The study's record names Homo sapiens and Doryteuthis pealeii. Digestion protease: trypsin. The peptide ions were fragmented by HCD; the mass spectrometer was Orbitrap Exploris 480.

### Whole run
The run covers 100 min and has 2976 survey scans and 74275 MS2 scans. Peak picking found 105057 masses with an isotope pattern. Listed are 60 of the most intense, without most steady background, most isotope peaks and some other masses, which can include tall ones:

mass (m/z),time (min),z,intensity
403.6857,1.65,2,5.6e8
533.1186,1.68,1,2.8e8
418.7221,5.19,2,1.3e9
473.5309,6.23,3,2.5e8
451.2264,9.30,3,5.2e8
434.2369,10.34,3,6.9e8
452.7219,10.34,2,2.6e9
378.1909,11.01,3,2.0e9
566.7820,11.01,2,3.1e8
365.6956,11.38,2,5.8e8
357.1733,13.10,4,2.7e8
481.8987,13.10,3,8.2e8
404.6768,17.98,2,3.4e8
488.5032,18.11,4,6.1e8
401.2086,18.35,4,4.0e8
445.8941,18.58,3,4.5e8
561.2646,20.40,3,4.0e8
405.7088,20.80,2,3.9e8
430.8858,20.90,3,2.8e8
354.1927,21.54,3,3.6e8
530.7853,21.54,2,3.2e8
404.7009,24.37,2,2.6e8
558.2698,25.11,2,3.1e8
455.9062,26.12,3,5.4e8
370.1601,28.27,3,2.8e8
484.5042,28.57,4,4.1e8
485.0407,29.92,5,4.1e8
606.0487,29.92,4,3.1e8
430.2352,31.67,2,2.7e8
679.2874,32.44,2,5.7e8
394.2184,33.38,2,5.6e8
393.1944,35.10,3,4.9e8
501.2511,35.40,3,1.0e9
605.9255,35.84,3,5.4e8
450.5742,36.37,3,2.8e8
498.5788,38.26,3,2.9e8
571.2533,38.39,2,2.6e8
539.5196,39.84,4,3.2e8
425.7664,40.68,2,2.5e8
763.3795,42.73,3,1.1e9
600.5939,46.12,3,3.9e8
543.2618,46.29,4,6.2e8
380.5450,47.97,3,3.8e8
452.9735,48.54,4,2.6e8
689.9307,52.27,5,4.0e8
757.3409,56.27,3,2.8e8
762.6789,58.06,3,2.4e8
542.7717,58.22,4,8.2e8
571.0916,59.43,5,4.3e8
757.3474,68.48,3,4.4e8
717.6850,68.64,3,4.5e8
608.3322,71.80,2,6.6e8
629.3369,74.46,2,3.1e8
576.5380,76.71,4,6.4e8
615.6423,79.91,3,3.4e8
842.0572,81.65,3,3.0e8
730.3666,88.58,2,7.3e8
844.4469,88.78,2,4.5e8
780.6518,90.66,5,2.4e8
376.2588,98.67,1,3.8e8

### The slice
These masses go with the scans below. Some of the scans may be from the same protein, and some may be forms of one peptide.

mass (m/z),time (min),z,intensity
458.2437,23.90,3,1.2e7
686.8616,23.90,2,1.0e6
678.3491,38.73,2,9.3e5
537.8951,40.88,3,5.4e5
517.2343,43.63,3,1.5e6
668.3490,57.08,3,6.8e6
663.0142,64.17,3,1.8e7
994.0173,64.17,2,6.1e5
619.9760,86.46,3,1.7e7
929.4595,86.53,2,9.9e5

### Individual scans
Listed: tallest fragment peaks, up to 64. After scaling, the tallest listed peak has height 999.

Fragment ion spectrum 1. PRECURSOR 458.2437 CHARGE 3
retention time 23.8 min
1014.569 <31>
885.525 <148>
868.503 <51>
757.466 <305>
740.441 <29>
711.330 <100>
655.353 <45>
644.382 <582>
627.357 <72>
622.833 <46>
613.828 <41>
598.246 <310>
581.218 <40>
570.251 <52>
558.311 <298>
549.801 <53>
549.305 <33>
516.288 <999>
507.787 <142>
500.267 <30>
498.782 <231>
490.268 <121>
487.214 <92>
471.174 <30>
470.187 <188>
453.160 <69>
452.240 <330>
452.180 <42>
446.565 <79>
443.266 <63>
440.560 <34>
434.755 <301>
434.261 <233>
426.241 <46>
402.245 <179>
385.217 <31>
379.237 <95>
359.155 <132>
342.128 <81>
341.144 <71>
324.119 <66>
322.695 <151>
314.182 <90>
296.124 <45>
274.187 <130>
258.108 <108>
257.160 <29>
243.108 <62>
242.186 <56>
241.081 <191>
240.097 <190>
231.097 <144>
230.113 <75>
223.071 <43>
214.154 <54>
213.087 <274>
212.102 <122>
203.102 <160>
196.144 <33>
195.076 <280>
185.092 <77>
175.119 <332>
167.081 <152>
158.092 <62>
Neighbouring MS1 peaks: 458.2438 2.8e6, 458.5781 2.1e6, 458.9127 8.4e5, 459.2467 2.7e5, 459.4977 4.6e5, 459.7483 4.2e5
Candidate: QETEQLKNQVR, confident
Assigned peaks: {"y1": 175.119, "y2": 274.187, "y3": 402.245, "y4": 516.288, "y5": 644.382, "y5^2": 322.695, "y6": 757.466, "y6^2": 379.237, "y7": 885.525, "y7^2": 443.266, "y8": 1014.569, "y8^2": 507.787, "y9^2": 558.311, "y10^2": 622.833, "b2": 258.108, "b3": 359.155, "y1-NH3": 158.092, "y2-NH3": 257.160, "y3-NH3": 385.217, "y5-NH3": 627.357, "y5-NH3^2": 314.182, "y6-NH3": 740.441, "y7-NH3": 868.503, "y7-NH3^2": 434.755, "y8-H2O^2": 498.782, "y9-H2O^2": 549.305, "y9-NH3^2": 549.801, "y10-H2O^2": 613.828, "b2-H2O": 240.097, "b2-NH3": 241.081, "b3-H2O": 341.144, "b3-NH3": 342.128, "b4-H2O": 470.187, "b4-NH3": 471.174, "b5-H2O": 598.246, "b6-H2O": 711.330, "a2": 230.113, "prec-H2O^3": 452.240, "int. ET-CO": 203.102, "int. ET-H2O": 213.087, "int. ET": 231.097, "int. LK": 242.186, "int. NQ": 243.108}

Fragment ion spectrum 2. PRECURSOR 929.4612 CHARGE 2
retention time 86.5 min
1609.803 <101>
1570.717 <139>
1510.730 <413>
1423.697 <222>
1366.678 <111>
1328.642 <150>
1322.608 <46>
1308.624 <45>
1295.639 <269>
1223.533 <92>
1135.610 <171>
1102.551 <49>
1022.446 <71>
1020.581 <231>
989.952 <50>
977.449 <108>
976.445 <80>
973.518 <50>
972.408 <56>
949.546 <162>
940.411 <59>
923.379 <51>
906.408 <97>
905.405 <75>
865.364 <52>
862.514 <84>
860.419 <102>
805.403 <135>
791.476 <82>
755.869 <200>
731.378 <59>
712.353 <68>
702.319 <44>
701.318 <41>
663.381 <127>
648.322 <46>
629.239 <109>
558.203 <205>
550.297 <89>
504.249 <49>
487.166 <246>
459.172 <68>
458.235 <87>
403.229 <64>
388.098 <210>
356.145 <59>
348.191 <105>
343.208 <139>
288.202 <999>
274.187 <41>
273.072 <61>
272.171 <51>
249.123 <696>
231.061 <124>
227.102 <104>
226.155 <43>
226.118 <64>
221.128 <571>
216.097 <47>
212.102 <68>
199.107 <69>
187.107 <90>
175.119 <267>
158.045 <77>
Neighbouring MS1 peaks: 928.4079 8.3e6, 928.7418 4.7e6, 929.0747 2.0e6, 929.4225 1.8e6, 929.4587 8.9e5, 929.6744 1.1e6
Candidate: TFVSGAC(+57.02)DASAKLFDIR, confident
Assigned peaks: {"y1": 175.119, "y2": 288.202, "y3": 403.229, "y4": 550.297, "y5": 663.381, "y6": 791.476, "y7": 862.514, "y8": 949.546, "y9": 1020.581, "y10": 1135.610, "y11": 1295.639, "y11^2": 648.322, "y12": 1366.678, "y13": 1423.697, "y13^2": 712.353, "y14": 1510.730, "y14^2": 755.869, "y15": 1609.803, "y15^2": 805.403, "b2": 249.123, "b3": 348.191, "b13": 1308.624, "b15": 1570.717, "a2": 221.128, "int. VS": 187.107, "int. SGA": 216.097}

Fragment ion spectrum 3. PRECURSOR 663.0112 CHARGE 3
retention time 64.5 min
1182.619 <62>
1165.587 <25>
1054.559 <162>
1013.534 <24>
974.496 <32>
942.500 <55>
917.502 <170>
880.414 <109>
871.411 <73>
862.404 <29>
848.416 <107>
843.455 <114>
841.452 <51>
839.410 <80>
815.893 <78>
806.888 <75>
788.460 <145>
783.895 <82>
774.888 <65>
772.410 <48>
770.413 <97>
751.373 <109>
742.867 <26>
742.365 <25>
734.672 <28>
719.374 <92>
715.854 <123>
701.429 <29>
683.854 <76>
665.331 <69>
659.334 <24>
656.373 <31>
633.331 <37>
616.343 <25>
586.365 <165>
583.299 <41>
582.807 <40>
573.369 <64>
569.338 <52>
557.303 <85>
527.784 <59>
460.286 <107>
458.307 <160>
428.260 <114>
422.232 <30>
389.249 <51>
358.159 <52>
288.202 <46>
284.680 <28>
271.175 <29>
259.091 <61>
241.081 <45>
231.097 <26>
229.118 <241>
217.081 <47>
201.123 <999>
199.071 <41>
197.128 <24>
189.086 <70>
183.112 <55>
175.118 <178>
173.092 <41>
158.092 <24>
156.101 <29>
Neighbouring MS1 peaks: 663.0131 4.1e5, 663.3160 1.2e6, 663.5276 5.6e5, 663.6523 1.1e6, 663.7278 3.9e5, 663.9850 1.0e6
Candidate: KAAADTTLAMATANVEPVGR, confident
Assigned peaks: {"y1": 175.118, "y4": 428.260, "y5": 557.303, "y6": 656.373, "y7": 770.413, "y8": 841.452, "y9": 942.500, "y10": 1013.534, "b3": 271.175, "b7": 659.334, "b9": 843.455, "b9^2": 422.232, "b10": 974.496, "y1-NH3": 158.092, "b2-NH3": 183.112}
Probably co-isolated: DLEEATM(+15.99)QHESQIATLR (3+, m/z 663.32): b2 229.118, y2 288.202, b3 358.159, y3 389.249, y4 460.286, y5 573.369, y6 701.429, y7 788.460, y8 917.502, y9 1054.559, y10 1182.619

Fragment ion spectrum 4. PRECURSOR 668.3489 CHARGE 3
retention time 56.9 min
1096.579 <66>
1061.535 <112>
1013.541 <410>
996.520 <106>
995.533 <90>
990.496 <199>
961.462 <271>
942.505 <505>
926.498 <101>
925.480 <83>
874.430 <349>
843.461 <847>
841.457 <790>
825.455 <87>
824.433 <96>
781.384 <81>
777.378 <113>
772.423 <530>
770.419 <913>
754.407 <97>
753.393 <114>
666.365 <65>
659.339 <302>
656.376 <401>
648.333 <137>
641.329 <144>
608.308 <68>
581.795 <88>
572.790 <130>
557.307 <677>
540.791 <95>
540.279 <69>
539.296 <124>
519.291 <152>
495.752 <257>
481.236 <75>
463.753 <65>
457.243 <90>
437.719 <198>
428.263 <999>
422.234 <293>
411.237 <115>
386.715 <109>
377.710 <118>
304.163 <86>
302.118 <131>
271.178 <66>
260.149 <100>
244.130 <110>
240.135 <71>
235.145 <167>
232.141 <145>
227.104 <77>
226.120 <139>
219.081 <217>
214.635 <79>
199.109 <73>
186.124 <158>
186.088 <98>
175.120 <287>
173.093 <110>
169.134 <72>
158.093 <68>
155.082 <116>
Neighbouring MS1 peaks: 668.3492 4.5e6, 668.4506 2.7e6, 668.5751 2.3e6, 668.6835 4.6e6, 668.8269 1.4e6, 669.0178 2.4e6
Relative to scan 3, the neutral mass is about 16.01 Da heavier. Recurring here: scan 3's y1, y4, y5, y6, y7, y8, y9 and y10. Moved by the same mass: that scan's b10 to 990.496.
Candidate: KAAADTTLAM(+15.99)ATANVEPVGR, probable
Assigned peaks: {"y1": 175.120, "y2": 232.141, "y4": 428.263, "y4^2": 214.635, "y5": 557.307, "y6": 656.376, "y7": 770.419, "y8": 841.457, "y9": 942.505, "y10": 1013.541, "b3": 271.178, "b5": 457.243, "b7": 659.339, "b8": 772.423, "b8^2": 386.715, "b9": 843.461, "b9^2": 422.234, "b10": 990.496, "b10^2": 495.752, "b11": 1061.535, "b12^2": 581.795, "y1-NH3": 158.093, "y4-NH3": 411.237, "y5-H2O": 539.296, "y7-NH3": 753.393, "y8-NH3": 824.433, "y9-NH3": 925.480, "y10-H2O": 995.533, "y10-NH3": 996.520, "y11-CH4SO": 1096.579, "b6-H2O": 540.279, "b7-H2O": 641.329, "b8-H2O": 754.407, "b8-H2O^2": 377.710, "b9-H2O": 825.455, "b10-CH4SO": 926.498, "b12-H2O^2": 572.790, "b13-H2O^2": 608.308, "int. AT-H2O": 155.082, "int. AT": 173.093, "int. AN": 186.088, "int. EP-CO": 199.109, "int. AM(+15.99)": 219.081, "int. ATA-H2O": 226.120, "int. EP": 227.104, "int. ATA": 244.130}

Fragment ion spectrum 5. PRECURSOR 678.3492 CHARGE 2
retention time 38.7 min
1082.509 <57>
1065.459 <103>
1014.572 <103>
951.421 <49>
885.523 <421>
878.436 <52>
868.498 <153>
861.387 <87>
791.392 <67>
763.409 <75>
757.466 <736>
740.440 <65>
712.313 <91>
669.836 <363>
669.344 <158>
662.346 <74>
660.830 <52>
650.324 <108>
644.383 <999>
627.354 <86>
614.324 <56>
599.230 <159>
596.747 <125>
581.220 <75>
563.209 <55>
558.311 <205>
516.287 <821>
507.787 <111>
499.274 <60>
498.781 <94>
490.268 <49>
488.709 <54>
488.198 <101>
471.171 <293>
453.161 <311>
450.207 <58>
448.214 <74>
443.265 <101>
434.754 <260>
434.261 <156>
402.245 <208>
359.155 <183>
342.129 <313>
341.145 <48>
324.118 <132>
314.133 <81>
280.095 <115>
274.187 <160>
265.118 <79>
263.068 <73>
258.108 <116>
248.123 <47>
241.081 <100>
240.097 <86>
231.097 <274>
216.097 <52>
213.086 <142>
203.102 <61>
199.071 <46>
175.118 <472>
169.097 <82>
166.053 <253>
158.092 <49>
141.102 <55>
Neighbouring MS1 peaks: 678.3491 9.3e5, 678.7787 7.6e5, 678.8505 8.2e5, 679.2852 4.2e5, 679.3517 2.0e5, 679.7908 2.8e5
Against scan 1, the neutral mass is about 17.03 Da lighter. The peaks in common include scan 1's y4, y5, y6, y7, y7^2, y8, y8^2 and y9^2. Moved by the same mass: scan 1's b2 to 241.081, b3 to 342.129.
Candidate: (-17.03)-QETEQLKNQVR, confident
Assigned peaks: {"y1": 175.118, "y2": 274.187, "y3": 402.245, "y4": 516.287, "y5": 644.383, "y6": 757.466, "y7": 885.523, "y7^2": 443.265, "y8": 1014.572, "y8^2": 507.787, "y9^2": 558.311, "b2": 241.081, "b3": 342.129, "b4": 471.171, "b5": 599.230, "b6": 712.313, "b9": 1082.509, "y1-NH3": 158.092, "y5-NH3": 627.354, "y6-NH3": 740.440, "y7-NH3": 868.498, "y7-NH3^2": 434.754, "y8-H2O^2": 498.781, "y8-NH3^2": 499.274, "y10-NH3^2": 614.324, "b3-H2O": 324.118, "b4-H2O": 453.161, "b5-H2O": 581.220, "a2": 213.086, "a3": 314.133, "prec-H2O^2": 669.344, "prec-NH3^2": 669.836, "int. ET-CO": 203.102, "int. ET": 231.097, "int. EQ-H2O": 240.097, "int. EQ": 258.108, "int. TEQ-H2O": 341.145, "int. TEQ": 359.155, "int. ETEQ": 488.198}
Probably co-isolated: YENC(+57.02)ETISGER (2+, m/z 679.29): y4 448.214, y6 662.346, y7 791.392, y8 951.421, y9 1065.459

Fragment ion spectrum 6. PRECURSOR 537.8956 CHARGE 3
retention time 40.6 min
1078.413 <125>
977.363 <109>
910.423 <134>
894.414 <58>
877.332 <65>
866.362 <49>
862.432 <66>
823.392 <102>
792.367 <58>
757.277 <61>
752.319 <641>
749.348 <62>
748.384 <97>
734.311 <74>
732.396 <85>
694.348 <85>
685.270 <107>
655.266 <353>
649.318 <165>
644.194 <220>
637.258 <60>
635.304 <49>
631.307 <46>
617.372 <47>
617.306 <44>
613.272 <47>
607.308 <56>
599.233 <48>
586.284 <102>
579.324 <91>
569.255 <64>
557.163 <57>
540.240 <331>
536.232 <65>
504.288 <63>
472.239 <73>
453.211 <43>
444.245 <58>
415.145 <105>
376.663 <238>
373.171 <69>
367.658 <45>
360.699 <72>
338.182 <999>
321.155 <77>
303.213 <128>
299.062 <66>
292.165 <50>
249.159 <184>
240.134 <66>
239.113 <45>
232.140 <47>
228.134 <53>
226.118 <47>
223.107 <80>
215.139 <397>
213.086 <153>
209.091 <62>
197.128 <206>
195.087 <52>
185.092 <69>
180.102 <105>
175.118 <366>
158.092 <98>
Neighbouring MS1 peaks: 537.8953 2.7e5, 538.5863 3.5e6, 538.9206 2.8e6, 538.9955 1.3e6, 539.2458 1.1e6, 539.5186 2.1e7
Candidate: ELPGHTGYLSC(+119.00)C(+57.02)R, probable
Assigned peaks: {"y1": 175.118, "y3": 557.163, "y4": 644.194, "y5": 757.277, "y7": 977.363, "y8": 1078.413, "y11^2": 685.270, "y1-NH3": 158.092, "y9-H2O^2": 599.233, "b6-H2O": 617.306, "a2": 215.139, "int. PGHTGY": 613.272}

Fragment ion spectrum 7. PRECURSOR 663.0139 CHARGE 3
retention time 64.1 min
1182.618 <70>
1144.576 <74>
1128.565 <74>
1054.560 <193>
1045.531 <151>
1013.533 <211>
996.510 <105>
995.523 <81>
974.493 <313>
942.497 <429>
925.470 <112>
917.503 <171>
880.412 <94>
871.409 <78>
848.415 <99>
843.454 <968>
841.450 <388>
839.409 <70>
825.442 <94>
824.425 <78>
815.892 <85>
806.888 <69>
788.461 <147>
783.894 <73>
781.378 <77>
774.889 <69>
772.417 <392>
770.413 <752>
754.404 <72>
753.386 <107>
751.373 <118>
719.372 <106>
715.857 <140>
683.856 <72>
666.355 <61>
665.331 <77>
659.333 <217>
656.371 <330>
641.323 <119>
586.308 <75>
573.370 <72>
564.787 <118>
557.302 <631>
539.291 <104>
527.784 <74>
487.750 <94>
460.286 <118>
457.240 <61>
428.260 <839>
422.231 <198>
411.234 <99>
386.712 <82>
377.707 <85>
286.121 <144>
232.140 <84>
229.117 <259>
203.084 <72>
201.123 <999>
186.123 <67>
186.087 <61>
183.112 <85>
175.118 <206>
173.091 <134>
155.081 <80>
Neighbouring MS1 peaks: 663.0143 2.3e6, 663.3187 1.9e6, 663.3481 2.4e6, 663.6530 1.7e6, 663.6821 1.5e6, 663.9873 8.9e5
Same precursor as scan 3 and at about the same time. The peaks in common include scan 3's y1, y4, y5, y6, y7, y8, y9 and y10.
Candidate: KAAADTTLAMATANVEPVGR, confident
Assigned peaks: {"y1": 175.118, "y2": 232.140, "y4": 428.260, "y5": 557.302, "y6": 656.371, "y7": 770.413, "y8": 841.450, "y9": 942.497, "y10": 1013.533, "y11": 1144.576, "b5": 457.240, "b7": 659.333, "b8": 772.417, "b8^2": 386.712, "b9": 843.454, "b9^2": 422.231, "b10": 974.493, "b10^2": 487.750, "b11": 1045.531, "y4-NH3": 411.234, "y5-H2O": 539.291, "y7-NH3": 753.386, "y8-NH3": 824.425, "y9-NH3": 925.470, "y10-H2O": 995.523, "y10-NH3": 996.510, "b2-NH3": 183.112, "b7-H2O": 641.323, "b8-H2O": 754.404, "b8-H2O^2": 377.707, "b9-H2O": 825.442, "b12-H2O": 1128.565, "b12-H2O^2": 564.787, "int. AT-H2O": 155.081, "int. AT": 173.091, "int. AN": 186.087, "int. AM": 203.084}
Probably co-isolated: DLEEATM(+15.99)QHESQIATLR (3+, m/z 663.32): b2 229.117, y4 460.286, y5 573.370, y7 788.461, y8 917.503, y9 1054.560, y10 1182.618

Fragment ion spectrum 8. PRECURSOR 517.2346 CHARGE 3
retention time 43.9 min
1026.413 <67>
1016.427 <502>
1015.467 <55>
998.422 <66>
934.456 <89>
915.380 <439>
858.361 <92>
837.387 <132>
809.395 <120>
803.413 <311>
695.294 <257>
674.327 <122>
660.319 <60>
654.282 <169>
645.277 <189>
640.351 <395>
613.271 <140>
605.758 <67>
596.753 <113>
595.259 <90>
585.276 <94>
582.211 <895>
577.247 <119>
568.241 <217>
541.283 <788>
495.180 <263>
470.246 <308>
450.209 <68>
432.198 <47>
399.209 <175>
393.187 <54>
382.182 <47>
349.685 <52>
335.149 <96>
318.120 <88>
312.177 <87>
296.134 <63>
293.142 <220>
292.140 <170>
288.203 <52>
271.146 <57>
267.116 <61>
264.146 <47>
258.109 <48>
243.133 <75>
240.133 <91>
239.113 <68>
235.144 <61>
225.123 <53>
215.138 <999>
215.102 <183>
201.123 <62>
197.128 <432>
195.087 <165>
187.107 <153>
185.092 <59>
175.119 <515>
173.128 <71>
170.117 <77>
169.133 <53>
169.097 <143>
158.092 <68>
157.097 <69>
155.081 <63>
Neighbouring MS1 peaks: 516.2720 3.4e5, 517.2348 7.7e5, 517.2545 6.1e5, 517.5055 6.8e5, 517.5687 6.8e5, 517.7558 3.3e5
Relative to scan 6, the neutral mass is about 61.98 Da lighter. Shared peaks include that scan's y1. Moved by the same mass: scan 6's y3 to 495.180, y4 to 582.211, y5 to 695.294, y7 to 915.380, y8 to 1016.427.
Candidate: ELPGHTGYLSC(+57.02)C(+57.02)R, confident
Assigned peaks: {"y1": 175.119, "y2": 335.149, "y3": 495.180, "y4": 582.211, "y5": 695.294, "y6": 858.361, "y7": 915.380, "y8": 1016.427, "y9^2": 577.247, "y10^2": 605.758, "y11^2": 654.282, "b2": 243.133, "y1-NH3": 158.092, "y2-NH3": 318.120, "y8-H2O": 998.422, "y9-H2O^2": 568.241, "y10-H2O^2": 596.753, "y11-H2O^2": 645.277, "b2-H2O": 225.123, "b7-H2O": 674.327, "b8-H2O": 837.387, "a2": 215.138, "int. PG": 155.081, "int. LS-CO": 173.128, "int. GH": 195.087, "int. LS": 201.123, "int. HT": 239.113, "int. PGH": 292.140, "int. GHT": 296.134, "int. PGHT": 393.187, "int. PGHTG": 450.209, "int. PGHTGY": 613.271}

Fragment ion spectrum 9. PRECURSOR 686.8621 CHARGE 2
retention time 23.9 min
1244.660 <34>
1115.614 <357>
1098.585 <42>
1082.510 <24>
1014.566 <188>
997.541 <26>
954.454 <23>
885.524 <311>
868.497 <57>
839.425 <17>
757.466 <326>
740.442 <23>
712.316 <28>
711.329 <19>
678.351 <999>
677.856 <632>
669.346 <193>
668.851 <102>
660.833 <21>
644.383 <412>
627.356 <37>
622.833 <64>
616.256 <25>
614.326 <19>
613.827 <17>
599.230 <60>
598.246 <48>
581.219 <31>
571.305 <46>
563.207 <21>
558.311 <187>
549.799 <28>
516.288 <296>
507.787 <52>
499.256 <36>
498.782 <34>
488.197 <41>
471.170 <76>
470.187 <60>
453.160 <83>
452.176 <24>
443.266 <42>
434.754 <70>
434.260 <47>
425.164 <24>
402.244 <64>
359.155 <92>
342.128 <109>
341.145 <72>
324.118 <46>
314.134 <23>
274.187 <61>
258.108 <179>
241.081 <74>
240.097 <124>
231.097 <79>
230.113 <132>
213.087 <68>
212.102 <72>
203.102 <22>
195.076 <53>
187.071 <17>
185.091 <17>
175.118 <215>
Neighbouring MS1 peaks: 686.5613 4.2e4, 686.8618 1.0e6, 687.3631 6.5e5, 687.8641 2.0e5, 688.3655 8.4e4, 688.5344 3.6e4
Same neutral mass as scan 1, at another charge and at about the same time. The peaks in common include scan 1's y5, y6, y7, y7^2, y8, y8^2, y9^2 and y10^2.
Candidate: QETEQLKNQVR, confident
Assigned peaks: {"y1": 175.118, "y2": 274.187, "y3": 402.244, "y4": 516.288, "y5": 644.383, "y6": 757.466, "y7": 885.524, "y7^2": 443.266, "y8": 1014.566, "y8^2": 507.787, "y9": 1115.614, "y9^2": 558.311, "y10": 1244.660, "y10^2": 622.833, "b2": 258.108, "b3": 359.155, "b4": 488.197, "b5": 616.256, "y4-NH3": 499.256, "y5-NH3": 627.356, "y6-NH3": 740.442, "y7-NH3": 868.497, "y7-NH3^2": 434.754, "y8-NH3": 997.541, "y8-H2O^2": 498.782, "y9-NH3": 1098.585, "y9-NH3^2": 549.799, "y10-H2O^2": 613.827, "b2-H2O": 240.097, "b2-NH3": 241.081, "b3-H2O": 341.145, "b3-NH3": 342.128, "b4-H2O": 470.187, "b4-NH3": 471.170, "b5-H2O": 598.246, "b5-NH3": 599.230, "b6-H2O": 711.329, "b6-NH3": 712.316, "b7-H2O": 839.425, "b8-NH3": 954.454, "b9-NH3": 1082.510, "a2": 230.113, "prec-H2O^2": 677.856, "prec-NH3^2": 678.351, "int. ET-CO": 203.102, "int. ET-H2O": 213.087, "int. ET": 231.097, "y10-H2O^2 isotope": 614.326}

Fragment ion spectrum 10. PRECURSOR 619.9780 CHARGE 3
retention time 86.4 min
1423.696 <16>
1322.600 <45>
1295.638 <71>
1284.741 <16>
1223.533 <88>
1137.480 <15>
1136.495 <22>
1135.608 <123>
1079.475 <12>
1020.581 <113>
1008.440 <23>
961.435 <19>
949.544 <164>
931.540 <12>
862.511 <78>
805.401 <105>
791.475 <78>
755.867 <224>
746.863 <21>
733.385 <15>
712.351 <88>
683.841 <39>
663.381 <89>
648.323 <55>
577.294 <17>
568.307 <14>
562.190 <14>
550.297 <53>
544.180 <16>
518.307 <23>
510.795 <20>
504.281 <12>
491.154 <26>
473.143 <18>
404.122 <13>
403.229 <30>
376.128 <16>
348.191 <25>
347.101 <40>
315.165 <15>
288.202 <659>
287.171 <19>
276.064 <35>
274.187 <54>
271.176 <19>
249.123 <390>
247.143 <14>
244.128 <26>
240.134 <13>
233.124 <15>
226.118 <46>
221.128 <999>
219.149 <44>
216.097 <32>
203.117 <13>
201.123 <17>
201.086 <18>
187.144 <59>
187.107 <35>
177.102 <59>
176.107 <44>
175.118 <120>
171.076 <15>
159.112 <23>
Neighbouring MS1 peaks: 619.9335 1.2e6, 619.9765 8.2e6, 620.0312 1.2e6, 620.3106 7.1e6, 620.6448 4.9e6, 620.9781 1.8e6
Same neutral mass as scan 2, in a different charge state and at about the same time. Recurring here: scan 2's y9, y10, y11, y11^2, y13, y13^2, y14^2 and y15^2.
Candidate: TFVSGAC(+57.02)DASAKLFDIR, confident
Assigned peaks: {"y1": 175.118, "y2": 288.202, "y3": 403.229, "y4": 550.297, "y5": 663.381, "y6": 791.475, "y7": 862.511, "y8": 949.544, "y9": 1020.581, "y9^2": 510.795, "y10": 1135.608, "y10^2": 568.307, "y11": 1295.638, "y11^2": 648.323, "y12^2": 683.841, "y13": 1423.696, "y13^2": 712.351, "y14^2": 755.867, "y15^2": 805.401, "b2": 249.123, "b3": 348.191, "y2-NH3": 271.176, "y8-H2O": 931.540, "y14-H2O^2": 746.863, "a2": 221.128, "int. VS-CO": 159.112, "int. VS": 187.107, "int. SGA": 216.097, "int. FV-CO": 219.149, "int. VSG-H2O": 226.118, "int. VSG": 244.128, "int. FV": 247.143, "int. C(+57.02)D": 276.064, "int. SAK": 287.171, "int. VSGA": 315.165, "int. AC(+57.02)D": 347.101, "int. SGAC(+57.02)": 376.128, "int. GAC(+57.02)D": 404.122, "int. KLFD": 504.281}

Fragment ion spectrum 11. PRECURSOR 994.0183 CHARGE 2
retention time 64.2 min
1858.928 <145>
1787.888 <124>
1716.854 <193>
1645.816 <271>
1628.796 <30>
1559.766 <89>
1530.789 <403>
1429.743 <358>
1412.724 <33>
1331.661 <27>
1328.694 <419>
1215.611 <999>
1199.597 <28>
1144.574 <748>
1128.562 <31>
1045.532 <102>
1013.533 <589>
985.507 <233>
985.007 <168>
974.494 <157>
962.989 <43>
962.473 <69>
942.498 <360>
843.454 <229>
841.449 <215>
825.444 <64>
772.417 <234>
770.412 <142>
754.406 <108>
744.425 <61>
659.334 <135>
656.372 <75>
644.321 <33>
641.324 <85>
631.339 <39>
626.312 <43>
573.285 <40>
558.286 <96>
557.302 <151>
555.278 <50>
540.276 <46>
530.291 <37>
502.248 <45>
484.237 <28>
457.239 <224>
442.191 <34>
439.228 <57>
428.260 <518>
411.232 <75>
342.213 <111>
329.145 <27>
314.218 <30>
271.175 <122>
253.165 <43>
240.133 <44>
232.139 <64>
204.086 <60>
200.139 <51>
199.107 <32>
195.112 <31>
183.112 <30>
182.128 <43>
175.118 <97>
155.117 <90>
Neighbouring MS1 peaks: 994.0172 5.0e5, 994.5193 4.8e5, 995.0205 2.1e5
The same neutral mass as scan 7, in a different charge state and at about the same time. The peaks in common include that scan's y4, y5, y6, y7, y8, y9, y10 and y11.
Candidate: KAAADTTLAMATANVEPVGR, confident
Assigned peaks: {"y1": 175.118, "y2": 232.139, "y4": 428.260, "y5": 557.302, "y6": 656.372, "y7": 770.412, "y8": 841.449, "y9": 942.498, "y10": 1013.533, "y11": 1144.574, "y12": 1215.611, "y13": 1328.694, "y14": 1429.743, "y15": 1530.789, "y16": 1645.816, "y17": 1716.854, "y18": 1787.888, "y19": 1858.928, "b2": 200.139, "b3": 271.175, "b4": 342.213, "b5": 457.239, "b6": 558.286, "b7": 659.334, "b8": 772.417, "b9": 843.454, "b10": 974.494, "b11": 1045.532, "b14": 1331.661, "b16": 1559.766, "y4-NH3": 411.232, "y16-NH3": 1628.796, "b2-H2O": 182.128, "b2-NH3": 183.112, "b3-H2O": 253.165, "b5-H2O": 439.228, "b6-H2O": 540.276, "b7-H2O": 641.324, "b8-H2O": 754.406, "b9-H2O": 825.444, "b12-H2O": 1128.562, "b13-H2O": 1199.597, "b15-H2O": 1412.724, "a4": 314.218, "a6": 530.291, "a7": 631.339, "a8": 744.425, "prec-H2O^2": 985.007, "prec-NH3^2": 985.507, "int. AAAD": 329.145}

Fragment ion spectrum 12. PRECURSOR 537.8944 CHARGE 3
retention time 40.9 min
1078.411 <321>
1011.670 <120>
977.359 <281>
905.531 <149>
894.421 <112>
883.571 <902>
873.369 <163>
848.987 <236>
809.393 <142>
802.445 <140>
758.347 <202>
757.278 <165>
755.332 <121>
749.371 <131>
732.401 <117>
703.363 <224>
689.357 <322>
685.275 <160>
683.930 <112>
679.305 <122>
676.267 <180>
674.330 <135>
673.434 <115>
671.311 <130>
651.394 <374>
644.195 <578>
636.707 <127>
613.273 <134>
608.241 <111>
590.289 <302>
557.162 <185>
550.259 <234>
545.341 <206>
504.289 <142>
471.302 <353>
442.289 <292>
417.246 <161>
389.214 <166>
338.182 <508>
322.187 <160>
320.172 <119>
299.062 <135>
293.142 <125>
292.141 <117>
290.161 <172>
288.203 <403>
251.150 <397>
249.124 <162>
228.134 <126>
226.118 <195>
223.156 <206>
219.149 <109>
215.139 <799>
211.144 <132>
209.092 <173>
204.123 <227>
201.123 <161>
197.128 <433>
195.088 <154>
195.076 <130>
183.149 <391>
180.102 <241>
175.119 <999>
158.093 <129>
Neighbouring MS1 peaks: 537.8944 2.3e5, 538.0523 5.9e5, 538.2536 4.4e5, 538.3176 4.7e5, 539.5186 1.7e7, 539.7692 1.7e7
Same precursor as scan 6 and at about the same time. A modification may sit on another residue here, which would move the fragments between the two sites. Shared peaks include that scan's y1, y3, y4, y5, y7, y8 and y11^2.
Candidate: ELPGHTGYLSC(+57.02)C(+119.00)R, probable
Assigned peaks: {"y1": 175.119, "y3": 557.162, "y4": 644.195, "y5": 757.278, "y7": 977.359, "y8": 1078.411, "y9^2": 608.241, "y11^2": 685.275, "y1-NH3": 158.093, "y11-H2O^2": 676.267, "b7-H2O": 674.330, "a2": 215.139, "int. PGH": 292.141, "int. PGHTGY": 613.273}

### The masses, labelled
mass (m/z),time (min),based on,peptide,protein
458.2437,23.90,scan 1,QETEQLKNQVR,Guanine nucleotide-binding protein subunit beta (Q6TQF6)
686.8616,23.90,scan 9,QETEQLKNQVR,Guanine nucleotide-binding protein subunit beta (Q6TQF6)
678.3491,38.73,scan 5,(-17.03)-QETEQLKNQVR,Guanine nucleotide-binding protein subunit beta (Q6TQF6)
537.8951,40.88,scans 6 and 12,ELPGHTGYLSC(+57.02)C(+119.00)R,Guanine nucleotide-binding protein subunit beta (Q6TQF6) (or a close relative)
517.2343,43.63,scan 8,ELPGHTGYLSC(+57.02)C(+57.02)R,Guanine nucleotide-binding protein subunit beta (Q6TQF6) (or a close relative)
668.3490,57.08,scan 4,KAAADTTLAM(+15.99)ATANVEPVGR,Guanine nucleotide-binding protein subunit beta (Q6TQF6)
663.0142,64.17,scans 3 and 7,KAAADTTLAMATANVEPVGR,Guanine nucleotide-binding protein subunit beta (Q6TQF6)
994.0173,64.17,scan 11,KAAADTTLAMATANVEPVGR,Guanine nucleotide-binding protein subunit beta (Q6TQF6)
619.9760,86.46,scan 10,TFVSGAC(+57.02)DASAKLFDIR,Guanine nucleotide-binding protein subunit beta (Q6TQF6)
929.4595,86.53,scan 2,TFVSGAC(+57.02)DASAKLFDIR,Guanine nucleotide-binding protein subunit beta (Q6TQF6)

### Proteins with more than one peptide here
- Scans 1, 2, 3, 4, 5, 6, 7, 8, 9, 10, 11 and 12: 4 peptides of Guanine nucleotide-binding protein subunit beta (Q6TQF6, Doryteuthis pealeii). These scans cover residues 10-20, 24-43, 139-151 and 199-215 of its 341 residues. 1 of the peptides could also come from a close relative.